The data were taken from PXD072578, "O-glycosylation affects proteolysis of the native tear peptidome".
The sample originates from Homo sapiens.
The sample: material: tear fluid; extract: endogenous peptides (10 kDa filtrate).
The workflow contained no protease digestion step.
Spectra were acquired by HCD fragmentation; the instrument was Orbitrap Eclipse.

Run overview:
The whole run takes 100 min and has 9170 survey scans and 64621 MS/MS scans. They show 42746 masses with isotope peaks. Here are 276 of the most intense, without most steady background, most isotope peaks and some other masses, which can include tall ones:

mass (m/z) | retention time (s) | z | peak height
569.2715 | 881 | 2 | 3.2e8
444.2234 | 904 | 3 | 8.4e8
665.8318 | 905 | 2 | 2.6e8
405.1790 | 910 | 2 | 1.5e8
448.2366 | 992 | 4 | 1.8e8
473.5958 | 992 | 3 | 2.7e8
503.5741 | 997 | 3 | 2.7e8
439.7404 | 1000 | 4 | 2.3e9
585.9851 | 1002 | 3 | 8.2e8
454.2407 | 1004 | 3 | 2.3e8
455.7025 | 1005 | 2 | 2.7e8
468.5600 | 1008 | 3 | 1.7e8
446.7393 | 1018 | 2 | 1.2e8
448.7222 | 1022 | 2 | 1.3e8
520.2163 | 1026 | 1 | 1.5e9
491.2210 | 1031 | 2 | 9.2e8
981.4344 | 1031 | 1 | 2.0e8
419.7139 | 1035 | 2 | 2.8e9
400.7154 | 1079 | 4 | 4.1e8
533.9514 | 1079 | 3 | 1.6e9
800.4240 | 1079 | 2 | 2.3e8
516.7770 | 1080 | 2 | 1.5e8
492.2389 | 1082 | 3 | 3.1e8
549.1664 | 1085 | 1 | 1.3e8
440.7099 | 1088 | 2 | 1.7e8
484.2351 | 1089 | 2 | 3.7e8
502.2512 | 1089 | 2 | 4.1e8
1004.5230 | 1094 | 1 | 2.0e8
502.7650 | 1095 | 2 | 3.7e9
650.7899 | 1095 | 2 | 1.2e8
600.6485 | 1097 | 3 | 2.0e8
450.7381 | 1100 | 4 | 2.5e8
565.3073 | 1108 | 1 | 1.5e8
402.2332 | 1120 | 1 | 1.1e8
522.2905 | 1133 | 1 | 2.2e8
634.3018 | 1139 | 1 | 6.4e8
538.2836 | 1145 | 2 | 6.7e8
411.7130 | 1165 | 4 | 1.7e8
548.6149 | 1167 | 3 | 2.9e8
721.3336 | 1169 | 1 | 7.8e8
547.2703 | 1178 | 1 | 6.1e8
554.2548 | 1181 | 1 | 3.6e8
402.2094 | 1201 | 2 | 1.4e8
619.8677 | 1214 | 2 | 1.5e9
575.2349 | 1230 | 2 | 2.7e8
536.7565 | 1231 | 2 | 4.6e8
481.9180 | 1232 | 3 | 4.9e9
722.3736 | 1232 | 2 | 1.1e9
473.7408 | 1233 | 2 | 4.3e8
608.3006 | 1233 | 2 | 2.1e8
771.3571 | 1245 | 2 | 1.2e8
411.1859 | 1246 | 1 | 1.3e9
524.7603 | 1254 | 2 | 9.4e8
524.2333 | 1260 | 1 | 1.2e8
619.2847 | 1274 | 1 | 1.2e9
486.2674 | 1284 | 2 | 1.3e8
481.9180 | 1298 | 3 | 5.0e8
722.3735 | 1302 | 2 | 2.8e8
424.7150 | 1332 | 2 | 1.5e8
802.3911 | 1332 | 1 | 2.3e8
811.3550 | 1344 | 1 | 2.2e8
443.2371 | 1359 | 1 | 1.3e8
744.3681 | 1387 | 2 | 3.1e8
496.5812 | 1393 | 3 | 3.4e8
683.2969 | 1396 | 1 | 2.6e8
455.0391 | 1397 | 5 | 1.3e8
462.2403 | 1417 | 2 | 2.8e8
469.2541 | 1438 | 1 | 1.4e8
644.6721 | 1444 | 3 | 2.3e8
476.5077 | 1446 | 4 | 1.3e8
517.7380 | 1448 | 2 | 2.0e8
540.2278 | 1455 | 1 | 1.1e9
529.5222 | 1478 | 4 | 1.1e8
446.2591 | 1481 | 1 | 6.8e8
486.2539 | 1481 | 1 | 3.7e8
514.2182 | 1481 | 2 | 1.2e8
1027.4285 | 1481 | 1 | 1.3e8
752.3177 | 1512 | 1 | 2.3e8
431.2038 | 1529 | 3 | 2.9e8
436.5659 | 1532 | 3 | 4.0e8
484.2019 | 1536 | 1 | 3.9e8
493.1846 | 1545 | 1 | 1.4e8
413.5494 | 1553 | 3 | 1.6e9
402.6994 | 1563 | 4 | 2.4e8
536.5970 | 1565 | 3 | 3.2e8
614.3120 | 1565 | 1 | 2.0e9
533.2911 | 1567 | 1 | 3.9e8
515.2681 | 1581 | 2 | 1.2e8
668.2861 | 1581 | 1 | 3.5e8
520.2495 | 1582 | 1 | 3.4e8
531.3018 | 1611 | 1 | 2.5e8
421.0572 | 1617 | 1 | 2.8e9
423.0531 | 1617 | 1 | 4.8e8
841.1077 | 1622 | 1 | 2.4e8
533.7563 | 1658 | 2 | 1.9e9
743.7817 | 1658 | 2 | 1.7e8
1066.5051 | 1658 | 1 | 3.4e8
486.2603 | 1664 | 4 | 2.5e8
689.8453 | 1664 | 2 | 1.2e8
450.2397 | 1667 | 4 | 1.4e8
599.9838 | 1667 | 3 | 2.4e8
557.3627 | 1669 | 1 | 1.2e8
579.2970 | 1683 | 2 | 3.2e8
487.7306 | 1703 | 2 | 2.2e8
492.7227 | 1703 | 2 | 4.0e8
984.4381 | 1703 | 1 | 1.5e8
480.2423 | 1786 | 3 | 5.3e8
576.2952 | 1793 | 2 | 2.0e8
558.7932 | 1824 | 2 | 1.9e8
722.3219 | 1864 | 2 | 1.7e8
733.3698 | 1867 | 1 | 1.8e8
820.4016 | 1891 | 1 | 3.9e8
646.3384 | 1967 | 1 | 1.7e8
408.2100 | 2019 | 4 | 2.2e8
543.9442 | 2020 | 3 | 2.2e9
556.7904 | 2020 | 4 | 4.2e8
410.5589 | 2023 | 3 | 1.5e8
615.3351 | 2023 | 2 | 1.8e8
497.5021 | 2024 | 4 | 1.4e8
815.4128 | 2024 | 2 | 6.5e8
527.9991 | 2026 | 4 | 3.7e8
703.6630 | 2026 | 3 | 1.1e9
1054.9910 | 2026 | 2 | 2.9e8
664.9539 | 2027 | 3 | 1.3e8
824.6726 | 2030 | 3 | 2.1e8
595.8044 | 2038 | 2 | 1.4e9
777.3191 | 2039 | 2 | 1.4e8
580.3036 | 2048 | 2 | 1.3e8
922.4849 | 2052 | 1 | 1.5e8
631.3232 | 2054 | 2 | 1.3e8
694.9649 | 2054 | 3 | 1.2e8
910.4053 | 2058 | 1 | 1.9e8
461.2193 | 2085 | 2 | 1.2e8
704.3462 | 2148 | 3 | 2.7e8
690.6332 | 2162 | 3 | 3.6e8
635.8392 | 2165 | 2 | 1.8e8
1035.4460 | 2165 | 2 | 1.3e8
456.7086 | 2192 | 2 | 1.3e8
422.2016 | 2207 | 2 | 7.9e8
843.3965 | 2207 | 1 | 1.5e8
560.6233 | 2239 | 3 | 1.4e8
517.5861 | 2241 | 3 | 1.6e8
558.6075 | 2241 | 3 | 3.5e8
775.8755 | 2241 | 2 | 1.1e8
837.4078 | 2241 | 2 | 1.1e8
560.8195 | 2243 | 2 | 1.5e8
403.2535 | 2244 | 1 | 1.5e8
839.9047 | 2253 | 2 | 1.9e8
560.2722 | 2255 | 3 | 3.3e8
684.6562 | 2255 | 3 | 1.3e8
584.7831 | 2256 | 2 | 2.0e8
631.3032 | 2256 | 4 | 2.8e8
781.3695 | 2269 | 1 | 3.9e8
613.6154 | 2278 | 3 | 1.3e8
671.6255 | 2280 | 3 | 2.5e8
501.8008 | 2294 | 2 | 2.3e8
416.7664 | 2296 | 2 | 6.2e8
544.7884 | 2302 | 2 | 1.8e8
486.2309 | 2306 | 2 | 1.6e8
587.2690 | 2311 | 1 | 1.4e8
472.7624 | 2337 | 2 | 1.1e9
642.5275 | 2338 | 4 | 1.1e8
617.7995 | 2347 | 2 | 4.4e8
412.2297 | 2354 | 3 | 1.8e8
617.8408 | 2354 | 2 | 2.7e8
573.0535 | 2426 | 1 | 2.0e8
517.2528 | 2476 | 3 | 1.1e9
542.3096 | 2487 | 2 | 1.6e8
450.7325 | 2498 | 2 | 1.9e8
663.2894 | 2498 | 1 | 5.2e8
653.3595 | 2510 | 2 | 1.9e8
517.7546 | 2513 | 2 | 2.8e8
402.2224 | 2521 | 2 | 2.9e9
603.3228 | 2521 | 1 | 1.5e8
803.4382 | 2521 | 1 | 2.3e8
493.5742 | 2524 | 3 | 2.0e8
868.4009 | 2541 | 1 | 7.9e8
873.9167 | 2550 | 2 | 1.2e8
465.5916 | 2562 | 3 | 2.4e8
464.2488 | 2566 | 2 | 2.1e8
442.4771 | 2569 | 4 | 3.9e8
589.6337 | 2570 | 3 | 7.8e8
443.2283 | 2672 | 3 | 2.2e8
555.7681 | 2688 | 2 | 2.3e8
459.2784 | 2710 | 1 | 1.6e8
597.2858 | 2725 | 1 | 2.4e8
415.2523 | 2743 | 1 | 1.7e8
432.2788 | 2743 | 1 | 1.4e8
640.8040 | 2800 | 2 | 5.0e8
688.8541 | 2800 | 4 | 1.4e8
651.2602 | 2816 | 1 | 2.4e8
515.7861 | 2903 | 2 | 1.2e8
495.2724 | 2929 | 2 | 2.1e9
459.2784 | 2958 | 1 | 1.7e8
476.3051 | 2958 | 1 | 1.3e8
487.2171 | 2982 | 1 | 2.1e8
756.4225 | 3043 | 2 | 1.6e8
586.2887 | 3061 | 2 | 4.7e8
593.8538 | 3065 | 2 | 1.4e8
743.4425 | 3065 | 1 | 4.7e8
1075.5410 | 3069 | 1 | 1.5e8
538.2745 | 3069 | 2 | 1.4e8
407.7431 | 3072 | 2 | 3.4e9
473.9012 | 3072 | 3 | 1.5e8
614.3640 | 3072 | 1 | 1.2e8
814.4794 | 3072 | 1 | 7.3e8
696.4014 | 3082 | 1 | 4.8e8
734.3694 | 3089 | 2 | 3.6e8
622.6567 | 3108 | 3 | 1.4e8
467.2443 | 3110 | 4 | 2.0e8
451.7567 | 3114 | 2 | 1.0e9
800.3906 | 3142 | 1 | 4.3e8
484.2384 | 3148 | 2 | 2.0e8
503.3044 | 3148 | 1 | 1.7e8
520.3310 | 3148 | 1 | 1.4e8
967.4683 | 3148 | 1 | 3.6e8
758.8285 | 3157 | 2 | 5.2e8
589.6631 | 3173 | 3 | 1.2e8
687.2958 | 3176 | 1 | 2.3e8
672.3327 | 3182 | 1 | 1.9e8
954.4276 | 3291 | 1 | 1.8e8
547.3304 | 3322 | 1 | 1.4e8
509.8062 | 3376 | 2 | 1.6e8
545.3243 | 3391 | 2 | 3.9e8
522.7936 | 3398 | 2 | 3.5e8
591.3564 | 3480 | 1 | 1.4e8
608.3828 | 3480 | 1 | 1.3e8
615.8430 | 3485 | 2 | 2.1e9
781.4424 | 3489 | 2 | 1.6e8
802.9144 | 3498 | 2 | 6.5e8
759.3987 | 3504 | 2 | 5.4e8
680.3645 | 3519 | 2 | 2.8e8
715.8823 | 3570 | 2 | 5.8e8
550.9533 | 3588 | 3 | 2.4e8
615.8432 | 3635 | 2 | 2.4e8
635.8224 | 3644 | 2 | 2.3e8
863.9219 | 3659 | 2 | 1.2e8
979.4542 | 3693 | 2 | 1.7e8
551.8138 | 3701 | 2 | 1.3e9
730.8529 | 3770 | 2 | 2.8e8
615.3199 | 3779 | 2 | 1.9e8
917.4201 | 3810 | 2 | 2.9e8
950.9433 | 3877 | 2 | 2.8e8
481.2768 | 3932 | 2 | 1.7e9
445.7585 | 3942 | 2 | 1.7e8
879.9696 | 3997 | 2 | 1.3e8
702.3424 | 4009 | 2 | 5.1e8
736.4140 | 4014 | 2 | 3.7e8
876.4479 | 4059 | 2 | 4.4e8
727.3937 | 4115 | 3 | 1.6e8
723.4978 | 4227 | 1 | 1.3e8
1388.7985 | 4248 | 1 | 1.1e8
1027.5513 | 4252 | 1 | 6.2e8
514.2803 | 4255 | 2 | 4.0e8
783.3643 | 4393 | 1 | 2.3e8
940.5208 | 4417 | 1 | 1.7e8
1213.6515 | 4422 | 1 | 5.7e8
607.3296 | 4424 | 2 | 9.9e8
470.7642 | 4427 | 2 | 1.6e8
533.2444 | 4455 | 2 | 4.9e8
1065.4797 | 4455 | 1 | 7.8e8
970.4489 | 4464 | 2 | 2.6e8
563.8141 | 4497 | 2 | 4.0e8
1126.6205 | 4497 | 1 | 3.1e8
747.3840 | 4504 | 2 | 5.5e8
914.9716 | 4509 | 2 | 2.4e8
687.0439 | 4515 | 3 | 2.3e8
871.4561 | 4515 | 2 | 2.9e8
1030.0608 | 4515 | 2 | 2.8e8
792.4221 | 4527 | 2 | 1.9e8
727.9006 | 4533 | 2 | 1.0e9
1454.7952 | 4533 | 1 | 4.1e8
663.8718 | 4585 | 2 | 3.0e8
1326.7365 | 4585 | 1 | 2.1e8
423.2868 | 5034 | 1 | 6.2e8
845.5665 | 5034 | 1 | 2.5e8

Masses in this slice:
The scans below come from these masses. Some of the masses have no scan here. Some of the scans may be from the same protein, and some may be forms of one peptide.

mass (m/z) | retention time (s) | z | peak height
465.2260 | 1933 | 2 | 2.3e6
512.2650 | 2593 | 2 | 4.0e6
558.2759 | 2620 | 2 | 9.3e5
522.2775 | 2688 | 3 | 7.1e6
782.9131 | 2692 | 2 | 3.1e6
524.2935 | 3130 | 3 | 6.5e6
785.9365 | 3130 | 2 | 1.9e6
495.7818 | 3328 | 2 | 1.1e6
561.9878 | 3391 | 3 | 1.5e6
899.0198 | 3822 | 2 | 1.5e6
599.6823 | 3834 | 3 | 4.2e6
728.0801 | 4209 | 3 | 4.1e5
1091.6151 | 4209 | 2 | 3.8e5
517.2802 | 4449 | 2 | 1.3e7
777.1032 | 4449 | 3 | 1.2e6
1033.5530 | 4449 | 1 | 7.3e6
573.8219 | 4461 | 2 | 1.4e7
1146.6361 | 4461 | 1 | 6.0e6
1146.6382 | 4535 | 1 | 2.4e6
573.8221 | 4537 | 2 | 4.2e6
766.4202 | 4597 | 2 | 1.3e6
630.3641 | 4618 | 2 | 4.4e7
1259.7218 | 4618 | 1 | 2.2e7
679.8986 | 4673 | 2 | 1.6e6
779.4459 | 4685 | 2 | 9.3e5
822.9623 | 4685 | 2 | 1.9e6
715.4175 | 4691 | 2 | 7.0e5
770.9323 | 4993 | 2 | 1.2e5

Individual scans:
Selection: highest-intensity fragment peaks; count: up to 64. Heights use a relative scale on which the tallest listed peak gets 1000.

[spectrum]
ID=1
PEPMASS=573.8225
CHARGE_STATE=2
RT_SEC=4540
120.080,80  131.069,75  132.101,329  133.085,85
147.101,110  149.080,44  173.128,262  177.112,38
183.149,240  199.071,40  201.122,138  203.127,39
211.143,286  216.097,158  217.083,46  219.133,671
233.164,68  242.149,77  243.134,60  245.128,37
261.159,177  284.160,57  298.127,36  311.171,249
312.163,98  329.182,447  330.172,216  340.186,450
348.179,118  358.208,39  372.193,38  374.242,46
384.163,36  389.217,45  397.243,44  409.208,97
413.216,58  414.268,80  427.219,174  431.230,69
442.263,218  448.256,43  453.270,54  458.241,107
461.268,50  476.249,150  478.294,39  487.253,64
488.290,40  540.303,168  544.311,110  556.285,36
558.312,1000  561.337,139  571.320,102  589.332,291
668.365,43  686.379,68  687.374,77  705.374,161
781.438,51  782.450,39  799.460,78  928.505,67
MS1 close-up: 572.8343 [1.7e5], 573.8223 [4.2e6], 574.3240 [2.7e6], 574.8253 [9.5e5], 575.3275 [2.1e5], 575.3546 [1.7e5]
Best candidate: LSQLFPLESI
Assignment confidence: 99%
Peak annotations: 120.080 immonium F; 132.101 y1; 173.128 a2; 183.149 int. PL-CO; 201.122 b2; 211.143 int. PL; 216.097 int. SQ; 219.133 y2; 233.164 int. LF-CO; 242.149 int. QL; 243.134 int. LE; 245.128 int. FP; 261.159 int. LF; 311.171 b3-H2O; 329.182 b3; 330.172 y3-H2O; 340.186 int. PLE; 348.179 y3; 358.208 int. LFP; 389.217 int. QLF; 414.268 a4; 427.219 int. PLES; 442.263 b4; 461.268 y4; 476.249 int. SQLF; 487.253 int. FPLE; 540.303 y5-H2O; 558.312 y5; 561.337 a5; 571.320 b5-H2O; 589.332 b5; 668.365 b6-H2O; 686.379 b6; 687.374 y6-H2O; 705.374 y6; 782.450 b7-NH3; 799.460 b7; 928.505 b8

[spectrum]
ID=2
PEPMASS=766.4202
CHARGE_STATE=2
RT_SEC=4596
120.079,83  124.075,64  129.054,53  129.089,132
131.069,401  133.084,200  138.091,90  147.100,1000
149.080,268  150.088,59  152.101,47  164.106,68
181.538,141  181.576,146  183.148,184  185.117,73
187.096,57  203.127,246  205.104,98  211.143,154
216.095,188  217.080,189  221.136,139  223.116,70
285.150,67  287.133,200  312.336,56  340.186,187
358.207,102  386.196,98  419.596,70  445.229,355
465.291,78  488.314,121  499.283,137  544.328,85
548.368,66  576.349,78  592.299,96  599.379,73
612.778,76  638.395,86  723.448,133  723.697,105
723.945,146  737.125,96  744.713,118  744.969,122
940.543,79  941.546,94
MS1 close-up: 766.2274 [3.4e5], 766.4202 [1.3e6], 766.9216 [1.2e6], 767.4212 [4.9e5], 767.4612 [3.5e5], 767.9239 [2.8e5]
Best candidate: SQAVILSQLFPLES
Assignment confidence: 90%
Peak annotations: 120.079 immonium F; 216.095 b2; 217.080 y2-H2O; 287.133 b3; 340.186 int. PLE; 358.207 a4; 386.196 b4; 445.229 y4; 499.283 b5; 592.299 y5; 940.543 b9; 941.546 b9 13C

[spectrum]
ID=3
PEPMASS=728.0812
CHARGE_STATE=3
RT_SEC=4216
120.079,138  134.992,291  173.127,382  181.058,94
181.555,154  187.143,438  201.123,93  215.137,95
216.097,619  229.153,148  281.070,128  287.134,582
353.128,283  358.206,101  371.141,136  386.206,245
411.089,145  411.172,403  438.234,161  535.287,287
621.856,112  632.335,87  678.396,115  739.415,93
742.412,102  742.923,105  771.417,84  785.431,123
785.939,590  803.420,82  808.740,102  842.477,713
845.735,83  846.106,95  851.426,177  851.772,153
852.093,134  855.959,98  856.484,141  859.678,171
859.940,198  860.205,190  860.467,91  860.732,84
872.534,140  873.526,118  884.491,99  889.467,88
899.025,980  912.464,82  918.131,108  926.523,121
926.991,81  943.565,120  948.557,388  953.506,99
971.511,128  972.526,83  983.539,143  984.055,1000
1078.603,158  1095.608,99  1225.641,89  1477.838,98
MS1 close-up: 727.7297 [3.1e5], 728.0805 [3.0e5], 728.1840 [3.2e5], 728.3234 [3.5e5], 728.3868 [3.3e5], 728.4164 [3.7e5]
Relative to scan 2, this peptide measures about 650.40 Da heavier. Shared peaks include scan 2's b2, b3 and b4. Moved by the same mass: that scan's y4 to 1095.608 (y9 here).
Best candidate: SQAVILSQLFPLESIRQPR
Assignment confidence: 99%
Peak annotations: 120.079 immonium F; 216.097 b2; 287.134 b3; 358.206 a4; 386.206 b4; 621.856 y10++; 678.396 y11++; 739.415 y6-NH3; 742.412 y12++; 785.939 y13++; 842.477 y14++; 899.025 y15++; 948.557 y16++; 1078.603 y9-NH3; 1095.608 y9

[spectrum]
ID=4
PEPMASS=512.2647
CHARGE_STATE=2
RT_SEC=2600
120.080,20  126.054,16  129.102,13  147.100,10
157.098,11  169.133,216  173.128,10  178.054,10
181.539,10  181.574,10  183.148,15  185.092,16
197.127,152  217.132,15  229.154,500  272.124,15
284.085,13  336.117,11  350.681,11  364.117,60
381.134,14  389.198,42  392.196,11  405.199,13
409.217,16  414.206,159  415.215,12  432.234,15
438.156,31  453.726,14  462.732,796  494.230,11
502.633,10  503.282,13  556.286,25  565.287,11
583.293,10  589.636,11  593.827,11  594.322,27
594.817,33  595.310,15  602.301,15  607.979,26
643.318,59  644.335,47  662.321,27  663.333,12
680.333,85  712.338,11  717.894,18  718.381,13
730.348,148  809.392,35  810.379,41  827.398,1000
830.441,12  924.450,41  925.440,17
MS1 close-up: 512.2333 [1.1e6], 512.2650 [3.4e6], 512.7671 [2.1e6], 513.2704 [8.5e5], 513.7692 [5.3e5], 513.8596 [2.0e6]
Best candidate: VPPSSFSRF
Assignment confidence: 99%
Peak annotations: 120.080 immonium F; 157.098 int. PS-CO; 169.133 a2; 185.092 int. PS; 197.127 b2; 272.124 int. PSS; 392.196 y3-NH3; 405.199 y7-H2O++; 409.217 y3; 414.206 y7++; 453.726 y8-H2O++; 462.732 y8++; 556.286 y4; 643.318 y5; 662.321 int. PSSFSR; 712.338 y6-H2O; 730.348 y6; 809.392 y7-H2O; 810.379 y7-NH3; 827.398 y7; 924.450 y8

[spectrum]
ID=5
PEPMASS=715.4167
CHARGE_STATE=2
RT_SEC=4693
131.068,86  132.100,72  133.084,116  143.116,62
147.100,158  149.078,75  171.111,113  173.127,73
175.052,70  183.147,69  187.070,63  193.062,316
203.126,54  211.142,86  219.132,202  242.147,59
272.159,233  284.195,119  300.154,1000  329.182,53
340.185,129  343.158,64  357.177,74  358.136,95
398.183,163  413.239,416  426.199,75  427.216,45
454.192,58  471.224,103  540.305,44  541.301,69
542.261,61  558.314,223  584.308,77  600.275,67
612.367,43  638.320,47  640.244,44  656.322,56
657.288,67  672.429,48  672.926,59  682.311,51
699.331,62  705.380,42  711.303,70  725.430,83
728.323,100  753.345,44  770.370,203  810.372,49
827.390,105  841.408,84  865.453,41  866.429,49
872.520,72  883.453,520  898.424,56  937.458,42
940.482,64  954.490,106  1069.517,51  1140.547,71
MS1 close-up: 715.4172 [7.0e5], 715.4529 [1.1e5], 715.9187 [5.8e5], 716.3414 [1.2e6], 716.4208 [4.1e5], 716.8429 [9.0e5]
Relative to scan 1, this peptide measures about 283.19 Da heavier. The peaks in common include scan 1's y1, y2, y5 and y6. Shifted by that mass: that scan's b3 to 612.367 (b6 here), b5 to 872.520 (b8 here).
Best candidate: AVILSQLFPLESI
Assignment confidence: 90%
Peak annotations: 132.100 y1; 143.116 a2; 171.111 b2; 219.132 y2; 284.195 b3; 540.305 y5-H2O; 558.314 y5; 612.367 b6; 705.380 y6; 872.520 b8

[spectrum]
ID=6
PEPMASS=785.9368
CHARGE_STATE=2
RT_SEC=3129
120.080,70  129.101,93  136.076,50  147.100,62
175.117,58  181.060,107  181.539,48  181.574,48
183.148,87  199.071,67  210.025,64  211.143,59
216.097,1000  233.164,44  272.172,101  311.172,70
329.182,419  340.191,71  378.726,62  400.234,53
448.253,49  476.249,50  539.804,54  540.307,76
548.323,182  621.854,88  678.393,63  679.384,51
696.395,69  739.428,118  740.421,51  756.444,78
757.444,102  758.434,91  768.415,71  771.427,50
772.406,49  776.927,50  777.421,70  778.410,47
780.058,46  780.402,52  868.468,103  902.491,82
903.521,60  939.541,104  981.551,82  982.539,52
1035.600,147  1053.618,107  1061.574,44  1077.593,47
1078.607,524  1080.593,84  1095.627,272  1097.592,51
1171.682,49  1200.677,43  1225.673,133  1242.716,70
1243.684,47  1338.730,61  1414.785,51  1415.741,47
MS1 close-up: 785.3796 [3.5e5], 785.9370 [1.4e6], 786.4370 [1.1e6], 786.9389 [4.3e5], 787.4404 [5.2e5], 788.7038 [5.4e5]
Compared with scan 3, the neutral mass is about 611.36 Da lighter. Shared peaks include scan 3's b2, y9, y10++ and y11++.
Best candidate: SQLFPLESIRQPR
Assignment confidence: 99%
Peak annotations: 120.080 immonium F; 175.117 y1; 183.148 int. PL-CO; 199.071 b2-NH3; 211.143 int. PL; 216.097 b2; 272.172 y2; 311.172 b3-H2O; 329.182 b3; 378.726 y6++; 400.234 y3; 448.253 a4; 476.249 b4; 539.804 y9-NH3++; 540.307 int. PLESI; 548.323 y9++; 621.854 y10++; 678.393 y11++; 739.428 y6-NH3; 756.444 y6; 776.927 precursor-H2O++; 777.421 precursor-NH3++; 868.468 y7-NH3; 981.551 y8-NH3; 1078.607 y9-NH3; 1095.627 y9; 1225.673 y10-NH3; 1242.716 y10; 1338.730 y11-NH3

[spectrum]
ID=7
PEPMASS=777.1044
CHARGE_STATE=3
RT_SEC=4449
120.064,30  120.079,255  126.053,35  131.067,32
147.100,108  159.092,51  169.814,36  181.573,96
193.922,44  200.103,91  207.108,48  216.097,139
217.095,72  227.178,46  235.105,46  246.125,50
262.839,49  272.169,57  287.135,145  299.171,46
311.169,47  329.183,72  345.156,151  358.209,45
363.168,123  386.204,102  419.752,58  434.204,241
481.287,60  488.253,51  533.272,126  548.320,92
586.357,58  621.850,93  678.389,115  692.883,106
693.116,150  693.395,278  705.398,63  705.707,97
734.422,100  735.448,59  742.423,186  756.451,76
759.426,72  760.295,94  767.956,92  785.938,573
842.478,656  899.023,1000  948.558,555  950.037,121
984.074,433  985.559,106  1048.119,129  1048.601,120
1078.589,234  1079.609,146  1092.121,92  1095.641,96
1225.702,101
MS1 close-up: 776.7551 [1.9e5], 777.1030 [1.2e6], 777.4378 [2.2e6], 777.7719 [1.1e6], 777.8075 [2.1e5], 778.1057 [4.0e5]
Relative to scan 3, the neutral mass is about 147.07 Da heavier. The peaks in common include scan 3's y10++, y11++, y12++, y13++, y14++, y15++ and y16++. Shifted by that mass: scan 3's b2 to 363.168 (b3 here), b3 to 434.204 (b4 here), b4 to 533.272 (b5 here).
Best candidate: FSQAVILSQLFPLESIRQPR
Assignment confidence: 99%
Peak annotations: 120.079 immonium F; 200.103 int. QA; 216.097 int. SQ; 217.095 b2-H2O; 227.178 int. IL; 235.105 b2; 272.169 y2; 287.135 int. SQA; 299.171 int. QAV; 311.169 int. LSQ-H2O; 329.183 int. LSQ; 345.156 b3-H2O; 363.168 b3; 386.204 int. SQAV; 434.204 b4; 533.272 b5; 548.320 y9++; 621.850 y10++; 678.389 y11++; 742.423 y12++; 756.451 y6; 759.426 b7; 785.938 y13++; 842.478 y14++; 899.023 y15++; 948.558 y16++; 984.074 y17++; 1048.119 y18++; 1078.589 y9-NH3; 1095.641 y9

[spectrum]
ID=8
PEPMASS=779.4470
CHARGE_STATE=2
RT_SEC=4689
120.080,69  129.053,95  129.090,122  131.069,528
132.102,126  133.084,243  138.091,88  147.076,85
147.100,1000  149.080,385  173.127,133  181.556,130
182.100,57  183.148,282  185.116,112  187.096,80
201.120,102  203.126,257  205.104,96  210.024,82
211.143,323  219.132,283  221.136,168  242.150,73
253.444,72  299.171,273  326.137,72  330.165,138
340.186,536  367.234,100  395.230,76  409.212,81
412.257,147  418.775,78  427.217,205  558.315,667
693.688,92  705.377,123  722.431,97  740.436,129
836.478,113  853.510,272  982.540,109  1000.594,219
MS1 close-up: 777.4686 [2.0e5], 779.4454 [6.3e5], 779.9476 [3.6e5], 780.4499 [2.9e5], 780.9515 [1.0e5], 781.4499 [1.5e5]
Relative to scan 5, this peptide measures about 128.06 Da heavier. Recurring here: scan 5's y1, y2, y5 and y6. Moved by the same mass: scan 5's b2 to 299.171 (b3 here), b3 to 412.257 (b4 here), b6 to 740.436 (b7 here), b8 to 1000.594 (b9 here).
Best candidate: QAVILSQLFPLESI
Assignment confidence: 99%
Peak annotations: 120.080 immonium F; 132.102 y1; 201.120 y2-H2O; 219.132 y2; 299.171 b3; 330.165 y3-H2O; 340.186 int. PLE; 395.230 b4-NH3; 412.257 b4; 427.217 int. PLES; 558.315 y5; 705.377 y6; 722.431 b7-H2O; 740.436 b7; 836.478 b8-NH3; 853.510 b8; 1000.594 b9

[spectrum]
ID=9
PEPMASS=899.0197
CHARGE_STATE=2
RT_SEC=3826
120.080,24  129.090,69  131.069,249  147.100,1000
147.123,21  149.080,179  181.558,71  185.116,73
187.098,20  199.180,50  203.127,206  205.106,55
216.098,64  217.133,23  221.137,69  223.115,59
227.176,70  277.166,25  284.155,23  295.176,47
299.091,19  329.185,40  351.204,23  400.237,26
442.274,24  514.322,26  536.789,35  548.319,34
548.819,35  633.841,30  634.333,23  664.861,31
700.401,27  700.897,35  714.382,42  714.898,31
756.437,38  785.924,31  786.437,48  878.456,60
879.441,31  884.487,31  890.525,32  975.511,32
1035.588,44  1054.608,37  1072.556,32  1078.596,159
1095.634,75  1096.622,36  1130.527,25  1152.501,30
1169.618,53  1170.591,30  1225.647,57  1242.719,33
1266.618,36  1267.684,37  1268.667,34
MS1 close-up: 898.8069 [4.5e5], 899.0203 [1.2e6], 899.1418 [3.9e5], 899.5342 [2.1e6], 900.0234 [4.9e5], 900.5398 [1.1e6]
Compared with scan 6, the neutral mass is about 226.17 Da heavier. The peaks in common include that scan's y3, y6, y9, y9++ and y10. Moved by the same mass: scan 6's b2 to 442.274 (b4 here).
Best candidate: ILSQLFPLESIRQPR
Assignment confidence: 90%
Peak annotations: 120.080 immonium F; 199.180 a2; 227.176 b2; 400.237 y3; 442.274 b4; 548.319 y9++; 548.819 y9++ 13C; 756.437 y6; 785.924 y13++; 890.525 precursor-NH3++; 1078.596 y9-NH3; 1095.634 y9; 1225.647 y10-NH3; 1242.719 y10

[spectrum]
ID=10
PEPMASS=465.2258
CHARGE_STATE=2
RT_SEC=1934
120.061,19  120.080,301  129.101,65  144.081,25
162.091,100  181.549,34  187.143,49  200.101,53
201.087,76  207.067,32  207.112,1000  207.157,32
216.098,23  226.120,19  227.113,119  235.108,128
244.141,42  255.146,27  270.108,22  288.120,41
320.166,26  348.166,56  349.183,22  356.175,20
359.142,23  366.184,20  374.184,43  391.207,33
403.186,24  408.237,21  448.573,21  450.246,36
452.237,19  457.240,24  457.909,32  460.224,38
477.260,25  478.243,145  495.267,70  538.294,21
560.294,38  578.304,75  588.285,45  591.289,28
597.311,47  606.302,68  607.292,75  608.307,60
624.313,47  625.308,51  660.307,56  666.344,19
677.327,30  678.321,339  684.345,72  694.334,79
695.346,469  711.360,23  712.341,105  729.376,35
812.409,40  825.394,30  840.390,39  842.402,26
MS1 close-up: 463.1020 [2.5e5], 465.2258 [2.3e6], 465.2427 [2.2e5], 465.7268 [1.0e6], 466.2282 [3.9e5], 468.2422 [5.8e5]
Best candidate: SFSRFSQA
Assignment confidence: 99%
Peak annotations: 120.080 immonium F; 200.101 y2-H2O; 201.087 y2-NH3; 207.112 a2; 216.098 int. SQ; 235.108 b2; 244.141 int. SR; 288.120 y3-NH3; 348.166 b6-NH3++; 391.207 int. FSR; 450.246 a4; 460.224 b4-H2O; 478.243 b4; 591.289 y5-NH3; 597.311 a5; 607.292 b5-H2O; 608.307 y5; 625.308 b5; 677.327 y6-H2O; 678.321 y6-NH3; 684.345 a6; 694.334 b6-H2O; 695.346 y6; 712.341 b6; 812.409 a7; 825.394 y7-NH3; 840.390 b7; 842.402 y7

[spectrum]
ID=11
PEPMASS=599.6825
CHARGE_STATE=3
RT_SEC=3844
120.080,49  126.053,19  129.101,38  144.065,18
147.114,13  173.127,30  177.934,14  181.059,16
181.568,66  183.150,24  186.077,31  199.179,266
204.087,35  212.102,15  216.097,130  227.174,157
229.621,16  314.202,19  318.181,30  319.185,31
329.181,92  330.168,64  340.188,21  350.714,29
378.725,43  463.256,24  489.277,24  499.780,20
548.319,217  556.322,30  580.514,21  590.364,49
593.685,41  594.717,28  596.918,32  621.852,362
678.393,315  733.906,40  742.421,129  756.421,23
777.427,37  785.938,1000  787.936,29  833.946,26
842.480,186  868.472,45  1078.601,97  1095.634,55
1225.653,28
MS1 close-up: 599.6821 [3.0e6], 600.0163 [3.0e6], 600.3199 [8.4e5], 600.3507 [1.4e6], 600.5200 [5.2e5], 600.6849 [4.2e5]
Same neutral mass as scan 9, in a different charge state and at about the same time. Shared peaks include scan 9's b2, y9, y9++ and y13++.
Best candidate: ILSQLFPLESIRQPR
Assignment confidence: 99%
Peak annotations: 120.080 immonium F; 199.179 a2; 216.097 int. SQ; 227.174 b2; 314.202 b3; 329.181 int. LSQ; 330.168 int. LES; 340.188 int. PLE; 378.725 y6++; 548.319 y9++; 556.322 y4; 593.685 precursor-H2O+++; 621.852 y10++; 678.393 y11++; 733.906 y12-NH3++; 742.421 y12++; 777.427 y13-NH3++; 785.938 y13++; 842.480 y14++; 868.472 y7-NH3; 1078.601 y9-NH3; 1095.634 y9; 1225.653 y10-NH3

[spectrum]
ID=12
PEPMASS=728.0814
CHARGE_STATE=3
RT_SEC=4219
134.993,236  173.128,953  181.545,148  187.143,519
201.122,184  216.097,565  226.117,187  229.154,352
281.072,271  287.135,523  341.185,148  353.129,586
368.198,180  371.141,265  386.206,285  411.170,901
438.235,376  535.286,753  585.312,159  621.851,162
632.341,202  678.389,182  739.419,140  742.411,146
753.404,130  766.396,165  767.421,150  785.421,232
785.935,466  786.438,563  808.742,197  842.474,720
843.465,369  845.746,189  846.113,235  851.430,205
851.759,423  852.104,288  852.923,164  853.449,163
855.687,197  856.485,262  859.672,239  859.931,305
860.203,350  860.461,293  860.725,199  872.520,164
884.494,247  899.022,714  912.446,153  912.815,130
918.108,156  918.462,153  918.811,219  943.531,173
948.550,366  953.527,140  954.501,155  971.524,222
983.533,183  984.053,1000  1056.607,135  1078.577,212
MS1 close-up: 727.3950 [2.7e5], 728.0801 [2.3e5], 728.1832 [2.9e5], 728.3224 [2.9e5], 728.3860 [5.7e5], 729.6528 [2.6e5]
The same precursor as scan 3 and at about the same time. Recurring here: that scan's b4, y10++, y11++, y12++, y13++, y14++, y15++ and y16++.
Best candidate: SQAVILSQLFPLESIRQPR
Assignment confidence: 90%
Peak annotations: 216.097 b2; 287.135 b3; 368.198 b4-H2O; 386.206 b4; 621.851 y10++; 678.389 y11++; 739.419 y6-NH3; 742.411 y12++; 785.935 y13++; 786.438 y13++ 13C; 842.474 y14++; 899.022 y15++; 948.550 y16++

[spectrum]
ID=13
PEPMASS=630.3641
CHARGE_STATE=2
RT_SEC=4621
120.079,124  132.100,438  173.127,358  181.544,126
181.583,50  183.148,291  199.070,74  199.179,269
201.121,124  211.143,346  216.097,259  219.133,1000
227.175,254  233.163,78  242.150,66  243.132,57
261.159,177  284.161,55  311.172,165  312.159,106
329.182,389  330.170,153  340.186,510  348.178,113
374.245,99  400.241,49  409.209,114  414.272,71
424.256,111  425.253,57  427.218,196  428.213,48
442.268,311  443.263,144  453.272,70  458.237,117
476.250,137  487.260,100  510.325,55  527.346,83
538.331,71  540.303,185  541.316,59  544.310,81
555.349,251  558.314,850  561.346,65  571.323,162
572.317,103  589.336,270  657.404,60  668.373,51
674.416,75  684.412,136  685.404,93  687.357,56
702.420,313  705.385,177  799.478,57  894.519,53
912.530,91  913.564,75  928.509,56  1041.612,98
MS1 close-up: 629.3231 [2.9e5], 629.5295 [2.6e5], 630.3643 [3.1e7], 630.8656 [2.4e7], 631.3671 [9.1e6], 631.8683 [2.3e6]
Relative to scan 1, this peptide measures about 113.08 Da heavier. The peaks in common include that scan's y1, y2, y3, y5 and y6. Moved by the same mass: scan 1's b3 to 442.268 (b4 here), b4 to 555.349 (b5 here), b5 to 702.420 (b6 here), b6 to 799.478 (b7 here).
Best candidate: ILSQLFPLESI
Assignment confidence: 99%
Peak annotations: 120.079 immonium F; 132.100 y1; 183.148 int. PL-CO; 199.179 a2; 201.121 y2-H2O; 211.143 int. PL; 216.097 int. SQ; 219.133 y2; 227.175 b2; 242.150 int. QL; 261.159 int. LF; 311.172 int. LSQ-H2O; 329.182 int. LSQ; 330.170 y3-H2O; 340.186 int. PLE; 348.178 y3; 414.272 a4; 424.256 b4-H2O; 427.218 int. PLES; 442.268 b4; 476.250 int. SQLF; 487.260 int. FPLE; 538.331 b5-NH3; 540.303 y5-H2O; 555.349 b5; 558.314 y5; 684.412 b6-H2O; 685.404 b6-NH3; 687.357 y6-H2O; 702.420 b6; 705.385 y6; 799.478 b7; 928.509 y8-H2O; 1041.612 b9

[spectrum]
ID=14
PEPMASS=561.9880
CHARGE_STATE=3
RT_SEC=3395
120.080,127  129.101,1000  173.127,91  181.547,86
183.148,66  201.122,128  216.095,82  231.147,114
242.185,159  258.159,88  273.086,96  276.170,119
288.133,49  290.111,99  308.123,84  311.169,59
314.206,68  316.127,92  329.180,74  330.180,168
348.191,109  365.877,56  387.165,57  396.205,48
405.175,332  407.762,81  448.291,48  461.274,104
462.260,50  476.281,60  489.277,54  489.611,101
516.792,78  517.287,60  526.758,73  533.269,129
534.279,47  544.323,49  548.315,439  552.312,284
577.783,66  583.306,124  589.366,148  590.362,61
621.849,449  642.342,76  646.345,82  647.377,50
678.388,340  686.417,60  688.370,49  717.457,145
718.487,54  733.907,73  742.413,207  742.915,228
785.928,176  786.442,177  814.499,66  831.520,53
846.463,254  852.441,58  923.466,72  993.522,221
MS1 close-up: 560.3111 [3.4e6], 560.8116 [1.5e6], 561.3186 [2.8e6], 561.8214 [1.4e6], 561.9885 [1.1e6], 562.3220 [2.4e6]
Relative to scan 6, the neutral mass is about 113.08 Da heavier. The peaks in common include that scan's y9++, y10++ and y11++. Shifted by that mass: that scan's b2 to 329.180 (b3 here).
Best candidate: LSQLFPLESIRQPR
Assignment confidence: 90%
Peak annotations: 120.080 immonium F; 173.127 a2; 201.122 b2; 311.169 b3-H2O; 329.180 b3; 548.315 y9++; 621.849 y10++; 678.388 y11++; 733.907 y12-NH3++; 742.413 y12++; 742.915 y12++ 13C; 785.928 y13++

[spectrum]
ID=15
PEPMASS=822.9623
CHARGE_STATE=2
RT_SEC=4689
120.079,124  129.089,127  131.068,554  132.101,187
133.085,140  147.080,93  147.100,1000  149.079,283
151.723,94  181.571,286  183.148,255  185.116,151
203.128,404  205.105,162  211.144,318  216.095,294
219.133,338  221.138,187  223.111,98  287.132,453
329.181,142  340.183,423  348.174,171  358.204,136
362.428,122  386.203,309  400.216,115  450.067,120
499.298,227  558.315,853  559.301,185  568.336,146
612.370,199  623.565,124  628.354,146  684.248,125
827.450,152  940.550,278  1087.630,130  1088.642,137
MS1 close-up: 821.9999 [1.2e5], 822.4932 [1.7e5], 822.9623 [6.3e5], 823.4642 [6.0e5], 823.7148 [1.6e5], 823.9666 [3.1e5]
Compared with scan 8, the neutral mass is about 87.03 Da heavier. Shared peaks include scan 8's y1, y2 and y5. Moved by the same mass: that scan's b3 to 386.203 (b4 here), b7 to 827.450 (b8 here), b8 to 940.550 (b9 here), b9 to 1087.630 (b10 here).
Best candidate: SQAVILSQLFPLESI
Assignment confidence: 99%
Peak annotations: 120.079 immonium F; 132.101 y1; 216.095 b2; 219.133 y2; 287.132 b3; 329.181 int. LSQ; 340.183 int. PLE; 348.174 y3; 358.204 a4; 386.203 b4; 558.315 y5; 612.370 b6; 827.450 b8; 940.550 b9; 1087.630 b10; 1088.642 b10 13C

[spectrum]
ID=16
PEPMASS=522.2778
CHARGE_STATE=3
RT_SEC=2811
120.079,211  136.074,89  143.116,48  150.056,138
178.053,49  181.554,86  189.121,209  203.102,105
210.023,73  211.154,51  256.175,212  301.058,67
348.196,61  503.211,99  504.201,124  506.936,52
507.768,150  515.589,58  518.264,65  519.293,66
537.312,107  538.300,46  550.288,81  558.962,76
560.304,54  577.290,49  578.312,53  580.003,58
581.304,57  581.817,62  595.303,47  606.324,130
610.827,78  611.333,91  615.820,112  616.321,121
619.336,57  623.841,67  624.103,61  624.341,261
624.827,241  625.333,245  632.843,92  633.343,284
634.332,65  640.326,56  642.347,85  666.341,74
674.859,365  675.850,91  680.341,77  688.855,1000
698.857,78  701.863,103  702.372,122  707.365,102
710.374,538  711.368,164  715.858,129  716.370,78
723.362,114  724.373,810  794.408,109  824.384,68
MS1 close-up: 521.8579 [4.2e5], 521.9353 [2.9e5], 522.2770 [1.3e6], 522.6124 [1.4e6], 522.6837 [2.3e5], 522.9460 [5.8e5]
Best candidate: RVPPSSFSRFSQAV
Assignment confidence: 99%
Peak annotations: 120.079 b2-NH3++; 189.121 y2; 256.175 b2; 507.768 b9++; 519.293 b5-H2O; 537.312 b5; 581.304 b10++; 606.324 b6-H2O; 615.820 b11-H2O++; 616.321 b11-NH3++; 624.341 b6; 624.827 b11++; 625.333 b11++ 13C; 680.341 b12-NH3++; 688.855 b12++; 707.365 y6; 715.858 b13-NH3++; 724.373 b13++; 794.408 y7

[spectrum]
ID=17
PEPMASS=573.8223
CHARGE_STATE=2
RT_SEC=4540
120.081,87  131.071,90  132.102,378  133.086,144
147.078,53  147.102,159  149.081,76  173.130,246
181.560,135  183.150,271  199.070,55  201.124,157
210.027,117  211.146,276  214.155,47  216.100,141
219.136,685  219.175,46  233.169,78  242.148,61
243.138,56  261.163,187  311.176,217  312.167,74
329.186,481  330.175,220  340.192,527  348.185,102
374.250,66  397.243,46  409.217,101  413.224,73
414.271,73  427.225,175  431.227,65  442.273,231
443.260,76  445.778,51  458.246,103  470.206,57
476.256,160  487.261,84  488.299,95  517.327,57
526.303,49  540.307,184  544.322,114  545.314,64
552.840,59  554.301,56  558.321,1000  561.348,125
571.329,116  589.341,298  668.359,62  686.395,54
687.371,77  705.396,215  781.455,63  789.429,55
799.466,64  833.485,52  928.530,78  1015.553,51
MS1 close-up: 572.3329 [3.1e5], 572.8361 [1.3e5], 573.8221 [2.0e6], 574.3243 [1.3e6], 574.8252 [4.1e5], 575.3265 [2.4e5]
The same precursor as scan 1 and at about the same time. The peaks in common include scan 1's b4, b5, b6, b7, y1, y2, y3 and y5.
Best candidate: LSQLFPLESI
Assignment confidence: 99%
Peak annotations: 120.081 immonium F; 132.102 y1; 173.130 a2; 183.150 int. PL-CO; 201.124 b2; 211.146 int. PL; 216.100 int. SQ; 219.136 y2; 233.169 int. LF-CO; 243.138 int. LE; 261.163 int. LF; 311.176 b3-H2O; 329.186 b3; 330.175 y3-H2O; 340.192 int. PLE; 348.185 y3; 427.225 int. PLES; 442.273 b4; 443.260 y4-H2O; 476.256 int. SQLF; 487.261 int. FPLE; 540.307 y5-H2O; 558.321 y5; 561.348 a5; 571.329 b5-H2O; 589.341 b5; 686.395 b6; 687.371 y6-H2O; 705.396 y6; 781.455 b7-H2O; 799.466 b7; 928.530 b8; 1015.553 b9

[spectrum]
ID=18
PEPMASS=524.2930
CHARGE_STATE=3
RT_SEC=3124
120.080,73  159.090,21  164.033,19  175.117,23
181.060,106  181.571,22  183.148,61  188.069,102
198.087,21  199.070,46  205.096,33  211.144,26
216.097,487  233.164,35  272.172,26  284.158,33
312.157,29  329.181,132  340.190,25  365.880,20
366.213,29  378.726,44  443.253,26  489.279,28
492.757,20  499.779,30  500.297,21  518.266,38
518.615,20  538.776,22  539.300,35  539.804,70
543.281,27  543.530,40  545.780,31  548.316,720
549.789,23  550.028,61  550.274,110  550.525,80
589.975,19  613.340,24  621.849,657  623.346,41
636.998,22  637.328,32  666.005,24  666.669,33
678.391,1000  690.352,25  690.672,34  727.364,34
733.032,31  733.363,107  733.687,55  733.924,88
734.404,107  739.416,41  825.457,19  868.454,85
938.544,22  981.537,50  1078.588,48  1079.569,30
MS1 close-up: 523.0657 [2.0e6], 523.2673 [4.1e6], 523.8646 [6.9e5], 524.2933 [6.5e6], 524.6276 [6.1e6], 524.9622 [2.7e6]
The same neutral mass as scan 6, at another charge and at about the same time. Recurring here: scan 6's b2, b3, y1, y2, y6++, y9++, y10++ and y11++.
Best candidate: SQLFPLESIRQPR
Assignment confidence: 99%
Peak annotations: 120.080 immonium F; 175.117 y1; 183.148 int. PL-CO; 198.087 b2-H2O; 199.070 b2-NH3; 211.144 int. PL; 216.097 b2; 272.172 y2; 312.157 b3-NH3; 329.181 b3; 378.726 y6++; 518.615 precursor-NH3+++; 539.300 y4-NH3; 539.804 y9-NH3++; 548.316 y9++; 613.340 y10-NH3++; 621.849 y10++; 678.391 y11++; 739.416 y6-NH3; 868.454 y7-NH3; 981.537 y8-NH3; 1078.588 y9-NH3

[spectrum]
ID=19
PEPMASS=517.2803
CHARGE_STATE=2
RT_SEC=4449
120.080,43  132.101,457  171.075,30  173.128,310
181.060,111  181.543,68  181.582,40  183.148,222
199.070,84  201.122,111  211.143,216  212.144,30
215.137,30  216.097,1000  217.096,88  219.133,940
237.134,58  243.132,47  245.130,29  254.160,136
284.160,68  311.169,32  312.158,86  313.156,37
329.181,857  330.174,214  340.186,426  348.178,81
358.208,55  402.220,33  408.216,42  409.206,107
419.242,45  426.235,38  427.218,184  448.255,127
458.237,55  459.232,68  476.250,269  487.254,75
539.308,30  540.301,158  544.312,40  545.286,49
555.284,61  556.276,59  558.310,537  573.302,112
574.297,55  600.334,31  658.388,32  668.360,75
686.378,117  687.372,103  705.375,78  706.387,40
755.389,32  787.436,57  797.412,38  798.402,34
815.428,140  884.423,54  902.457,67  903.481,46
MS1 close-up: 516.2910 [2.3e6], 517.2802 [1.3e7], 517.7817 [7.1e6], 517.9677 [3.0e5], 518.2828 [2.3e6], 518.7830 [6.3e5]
Relative to scan 17, this peptide measures about 113.08 Da lighter. Shared peaks include that scan's y1, y2, y3 and y5. Moved by the same mass: that scan's b3 to 216.097 (b2 here), b4 to 329.181 (b3 here), b5 to 476.250 (b4 here), b6 to 573.302 (b5 here), b7 to 686.378 (b6 here).
Best candidate: SQLFPLESI
Assignment confidence: 99%
Peak annotations: 120.080 immonium F; 132.101 y1; 183.148 int. PL-CO; 199.070 b2-NH3; 201.122 y2-H2O; 211.143 int. PL; 215.137 int. LE-CO; 216.097 b2; 219.133 y2; 243.132 int. LE; 245.130 int. FP; 311.169 b3-H2O; 312.158 b3-NH3; 329.181 b3; 340.186 int. PLE; 348.178 y3; 358.208 int. LFP; 427.218 int. PLES; 448.255 a4; 458.237 b4-H2O; 476.250 b4; 487.254 int. FPLE; 540.301 y5-H2O; 555.284 b5-H2O; 556.276 b5-NH3; 558.310 y5; 573.302 b5; 658.388 a6; 686.378 b6; 687.372 y6-H2O; 705.375 y6; 787.436 a7; 797.412 b7-H2O; 798.402 b7-NH3; 815.428 b7; 902.457 b8

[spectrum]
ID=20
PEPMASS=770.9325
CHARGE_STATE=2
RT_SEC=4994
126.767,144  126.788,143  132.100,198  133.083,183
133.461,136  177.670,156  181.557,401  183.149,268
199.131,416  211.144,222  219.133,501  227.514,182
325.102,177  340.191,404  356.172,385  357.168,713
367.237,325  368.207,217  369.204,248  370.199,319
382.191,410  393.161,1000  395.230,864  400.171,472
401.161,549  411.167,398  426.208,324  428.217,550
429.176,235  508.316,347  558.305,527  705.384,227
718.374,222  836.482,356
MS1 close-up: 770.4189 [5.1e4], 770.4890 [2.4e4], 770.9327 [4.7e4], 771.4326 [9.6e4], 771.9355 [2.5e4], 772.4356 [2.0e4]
Relative to scan 8, this peptide measures about 17.03 Da lighter. Shared peaks include scan 8's y1, y2, y5 and y6. Moved by the same mass: scan 8's b4 to 395.230, b8 to 836.482.
Best candidate: (-17.03)-QAVILSQLFPLESI
Assignment confidence: 90%
Peak annotations: 132.100 y1; 219.133 y2; 395.230 b4; 508.316 b5; 558.305 y5; 705.384 y6; 836.482 b8

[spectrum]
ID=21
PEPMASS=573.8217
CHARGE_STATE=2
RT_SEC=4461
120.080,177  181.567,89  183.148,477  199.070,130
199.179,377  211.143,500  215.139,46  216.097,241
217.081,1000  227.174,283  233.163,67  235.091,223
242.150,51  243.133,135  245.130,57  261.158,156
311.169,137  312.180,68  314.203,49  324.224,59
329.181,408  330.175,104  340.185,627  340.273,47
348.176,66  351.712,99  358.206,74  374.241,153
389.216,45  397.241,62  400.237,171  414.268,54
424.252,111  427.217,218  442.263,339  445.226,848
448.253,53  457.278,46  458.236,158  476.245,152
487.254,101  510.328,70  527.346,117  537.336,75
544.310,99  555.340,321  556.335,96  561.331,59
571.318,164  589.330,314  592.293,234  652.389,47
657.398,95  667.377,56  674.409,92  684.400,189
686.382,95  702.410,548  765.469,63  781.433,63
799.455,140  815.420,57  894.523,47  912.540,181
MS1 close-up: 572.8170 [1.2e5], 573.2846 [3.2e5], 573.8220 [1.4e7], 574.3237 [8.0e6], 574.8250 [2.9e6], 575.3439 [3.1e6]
Compared with scan 13, this peptide measures about 113.08 Da lighter. Shared peaks include scan 13's b2, b4, b5 and b6. Moved by the same mass: scan 13's y3 to 235.091 (y2 here), y5 to 445.226 (y4 here), y6 to 592.293 (y5 here).
Best candidate: ILSQLFPLES
Assignment confidence: 99%
Peak annotations: 120.080 immonium F; 183.148 int. PL-CO; 199.179 a2; 211.143 int. PL; 215.139 int. LE-CO; 216.097 int. SQ; 217.081 y2-H2O; 227.174 b2; 233.163 int. LF-CO; 235.091 y2; 242.150 int. QL; 243.133 int. LE; 261.158 int. LF; 311.169 int. LSQ-H2O; 314.203 b3; 329.181 int. LSQ; 340.185 int. PLE; 348.176 y3; 389.216 int. QLF; 414.268 a4; 424.252 b4-H2O; 427.217 y4-H2O; 442.263 b4; 445.226 y4; 476.245 int. SQLF; 487.254 int. FPLE; 537.336 b5-H2O; 555.340 b5; 592.293 y5; 684.400 b6-H2O; 702.410 b6; 799.455 b7; 815.420 y7-H2O; 894.523 b8-H2O; 912.540 b8

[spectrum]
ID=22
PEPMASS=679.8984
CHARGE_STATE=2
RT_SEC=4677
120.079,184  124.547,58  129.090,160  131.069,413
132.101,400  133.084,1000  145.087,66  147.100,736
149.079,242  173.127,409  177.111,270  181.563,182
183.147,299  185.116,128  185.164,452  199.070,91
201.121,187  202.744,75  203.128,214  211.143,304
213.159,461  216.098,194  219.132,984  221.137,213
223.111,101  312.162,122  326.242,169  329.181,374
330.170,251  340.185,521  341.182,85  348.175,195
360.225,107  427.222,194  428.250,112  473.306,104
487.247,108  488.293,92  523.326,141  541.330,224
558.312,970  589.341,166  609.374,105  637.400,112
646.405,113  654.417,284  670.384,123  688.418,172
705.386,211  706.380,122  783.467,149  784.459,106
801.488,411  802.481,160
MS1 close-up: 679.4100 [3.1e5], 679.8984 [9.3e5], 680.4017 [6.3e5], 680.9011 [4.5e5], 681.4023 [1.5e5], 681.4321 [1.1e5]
Against scan 5, the neutral mass is about 71.04 Da lighter. The peaks in common include scan 5's y1, y2, y5 and y6. Moved by the same mass: scan 5's b3 to 213.159 (b2 here), b6 to 541.330 (b5 here), b8 to 801.488 (b7 here).
Best candidate: VILSQLFPLESI
Assignment confidence: 99%
Peak annotations: 120.079 immonium F; 132.101 y1; 183.147 int. PL-CO; 185.164 a2; 201.121 y2-H2O; 211.143 int. PL; 213.159 b2; 216.098 int. SQ; 219.132 y2; 326.242 b3; 329.181 int. LSQ; 330.170 y3-H2O; 340.185 int. PLE; 348.175 y3; 523.326 b5-H2O; 541.330 b5; 558.312 y5; 654.417 b6; 705.386 y6; 783.467 b7-H2O; 784.459 b7-NH3; 801.488 b7

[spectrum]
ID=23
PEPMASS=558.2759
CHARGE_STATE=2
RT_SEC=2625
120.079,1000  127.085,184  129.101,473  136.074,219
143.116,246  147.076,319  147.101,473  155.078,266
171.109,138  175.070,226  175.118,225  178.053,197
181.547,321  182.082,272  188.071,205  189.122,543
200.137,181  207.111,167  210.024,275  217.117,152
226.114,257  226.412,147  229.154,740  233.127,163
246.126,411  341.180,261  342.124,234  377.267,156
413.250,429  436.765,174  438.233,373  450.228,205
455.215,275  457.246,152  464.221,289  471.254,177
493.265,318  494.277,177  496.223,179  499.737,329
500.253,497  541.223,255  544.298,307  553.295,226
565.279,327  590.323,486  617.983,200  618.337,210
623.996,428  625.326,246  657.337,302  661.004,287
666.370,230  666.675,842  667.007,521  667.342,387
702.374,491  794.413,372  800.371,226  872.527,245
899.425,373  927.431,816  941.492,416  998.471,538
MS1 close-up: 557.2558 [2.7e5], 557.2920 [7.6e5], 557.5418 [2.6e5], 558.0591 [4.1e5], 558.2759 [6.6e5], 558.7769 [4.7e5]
Compared with scan 16, the neutral mass is about 449.27 Da lighter. Recurring here: scan 16's y2 and y7. Moved by the same mass, divided by the ion's charge: that scan's b6 to 175.070 (b2 here), b12++ to 464.221 (b8++ here), b13++ to 499.737 (b9++ here).
Best candidate: SSFSRFSQAV
Assignment confidence: 95%
Peak annotations: 120.079 immonium F; 147.076 a2; 175.070 b2; 189.122 y2; 455.215 b8-H2O++; 464.221 b8++; 471.254 y8++; 499.737 b9++; 565.279 b5; 794.413 y7; 927.431 b8; 941.492 y8; 998.471 b9

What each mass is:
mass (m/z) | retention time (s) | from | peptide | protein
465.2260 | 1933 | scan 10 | SFSRFSQA | OPRPN
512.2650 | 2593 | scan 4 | VPPSSFSRF | OPRPN
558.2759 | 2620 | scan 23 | SSFSRFSQAV | OPRPN
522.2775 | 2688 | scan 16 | RVPPSSFSRFSQAV | OPRPN
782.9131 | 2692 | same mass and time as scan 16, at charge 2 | RVPPSSFSRFSQAV | OPRPN
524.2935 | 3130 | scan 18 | SQLFPLESIRQPR | OPRPN
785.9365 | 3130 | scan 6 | SQLFPLESIRQPR | OPRPN
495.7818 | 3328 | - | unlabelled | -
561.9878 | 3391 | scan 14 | LSQLFPLESIRQPR | OPRPN
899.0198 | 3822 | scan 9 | ILSQLFPLESIRQPR | OPRPN
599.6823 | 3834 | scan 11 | ILSQLFPLESIRQPR | OPRPN
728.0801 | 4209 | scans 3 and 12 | SQAVILSQLFPLESIRQPR | OPRPN
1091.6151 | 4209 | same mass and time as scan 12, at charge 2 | SQAVILSQLFPLESIRQPR | OPRPN
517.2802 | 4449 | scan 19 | SQLFPLESI | OPRPN
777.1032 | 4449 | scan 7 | FSQAVILSQLFPLESIRQPR | OPRPN
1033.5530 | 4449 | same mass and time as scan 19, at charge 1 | SQLFPLESI | OPRPN
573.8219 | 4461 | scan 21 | ILSQLFPLES | OPRPN
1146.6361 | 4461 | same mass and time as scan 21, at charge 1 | ILSQLFPLES | OPRPN
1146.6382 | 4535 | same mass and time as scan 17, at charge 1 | LSQLFPLESI | OPRPN
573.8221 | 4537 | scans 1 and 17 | LSQLFPLESI | OPRPN
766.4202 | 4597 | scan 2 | SQAVILSQLFPLES | OPRPN
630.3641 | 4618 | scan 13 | ILSQLFPLESI | OPRPN
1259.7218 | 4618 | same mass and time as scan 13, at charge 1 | ILSQLFPLESI | OPRPN
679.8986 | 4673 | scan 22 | VILSQLFPLESI | OPRPN
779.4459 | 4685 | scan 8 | QAVILSQLFPLESI | OPRPN
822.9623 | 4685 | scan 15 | SQAVILSQLFPLESI | OPRPN
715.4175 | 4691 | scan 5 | AVILSQLFPLESI | OPRPN
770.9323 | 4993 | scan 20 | (-17.03)-QAVILSQLFPLESI | OPRPN

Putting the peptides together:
- Scans 1, 2, 3, 4, 5, 6, 7, 8, 9, 10, 11, 12, 13, 14, 15, 16, 17, 18, 19, 20, 21, 22 and 23: 18 peptides of Opiorphin prepropeptide (OPRPN, Q99935). These scans cover residues 69-97 of its 248 residues.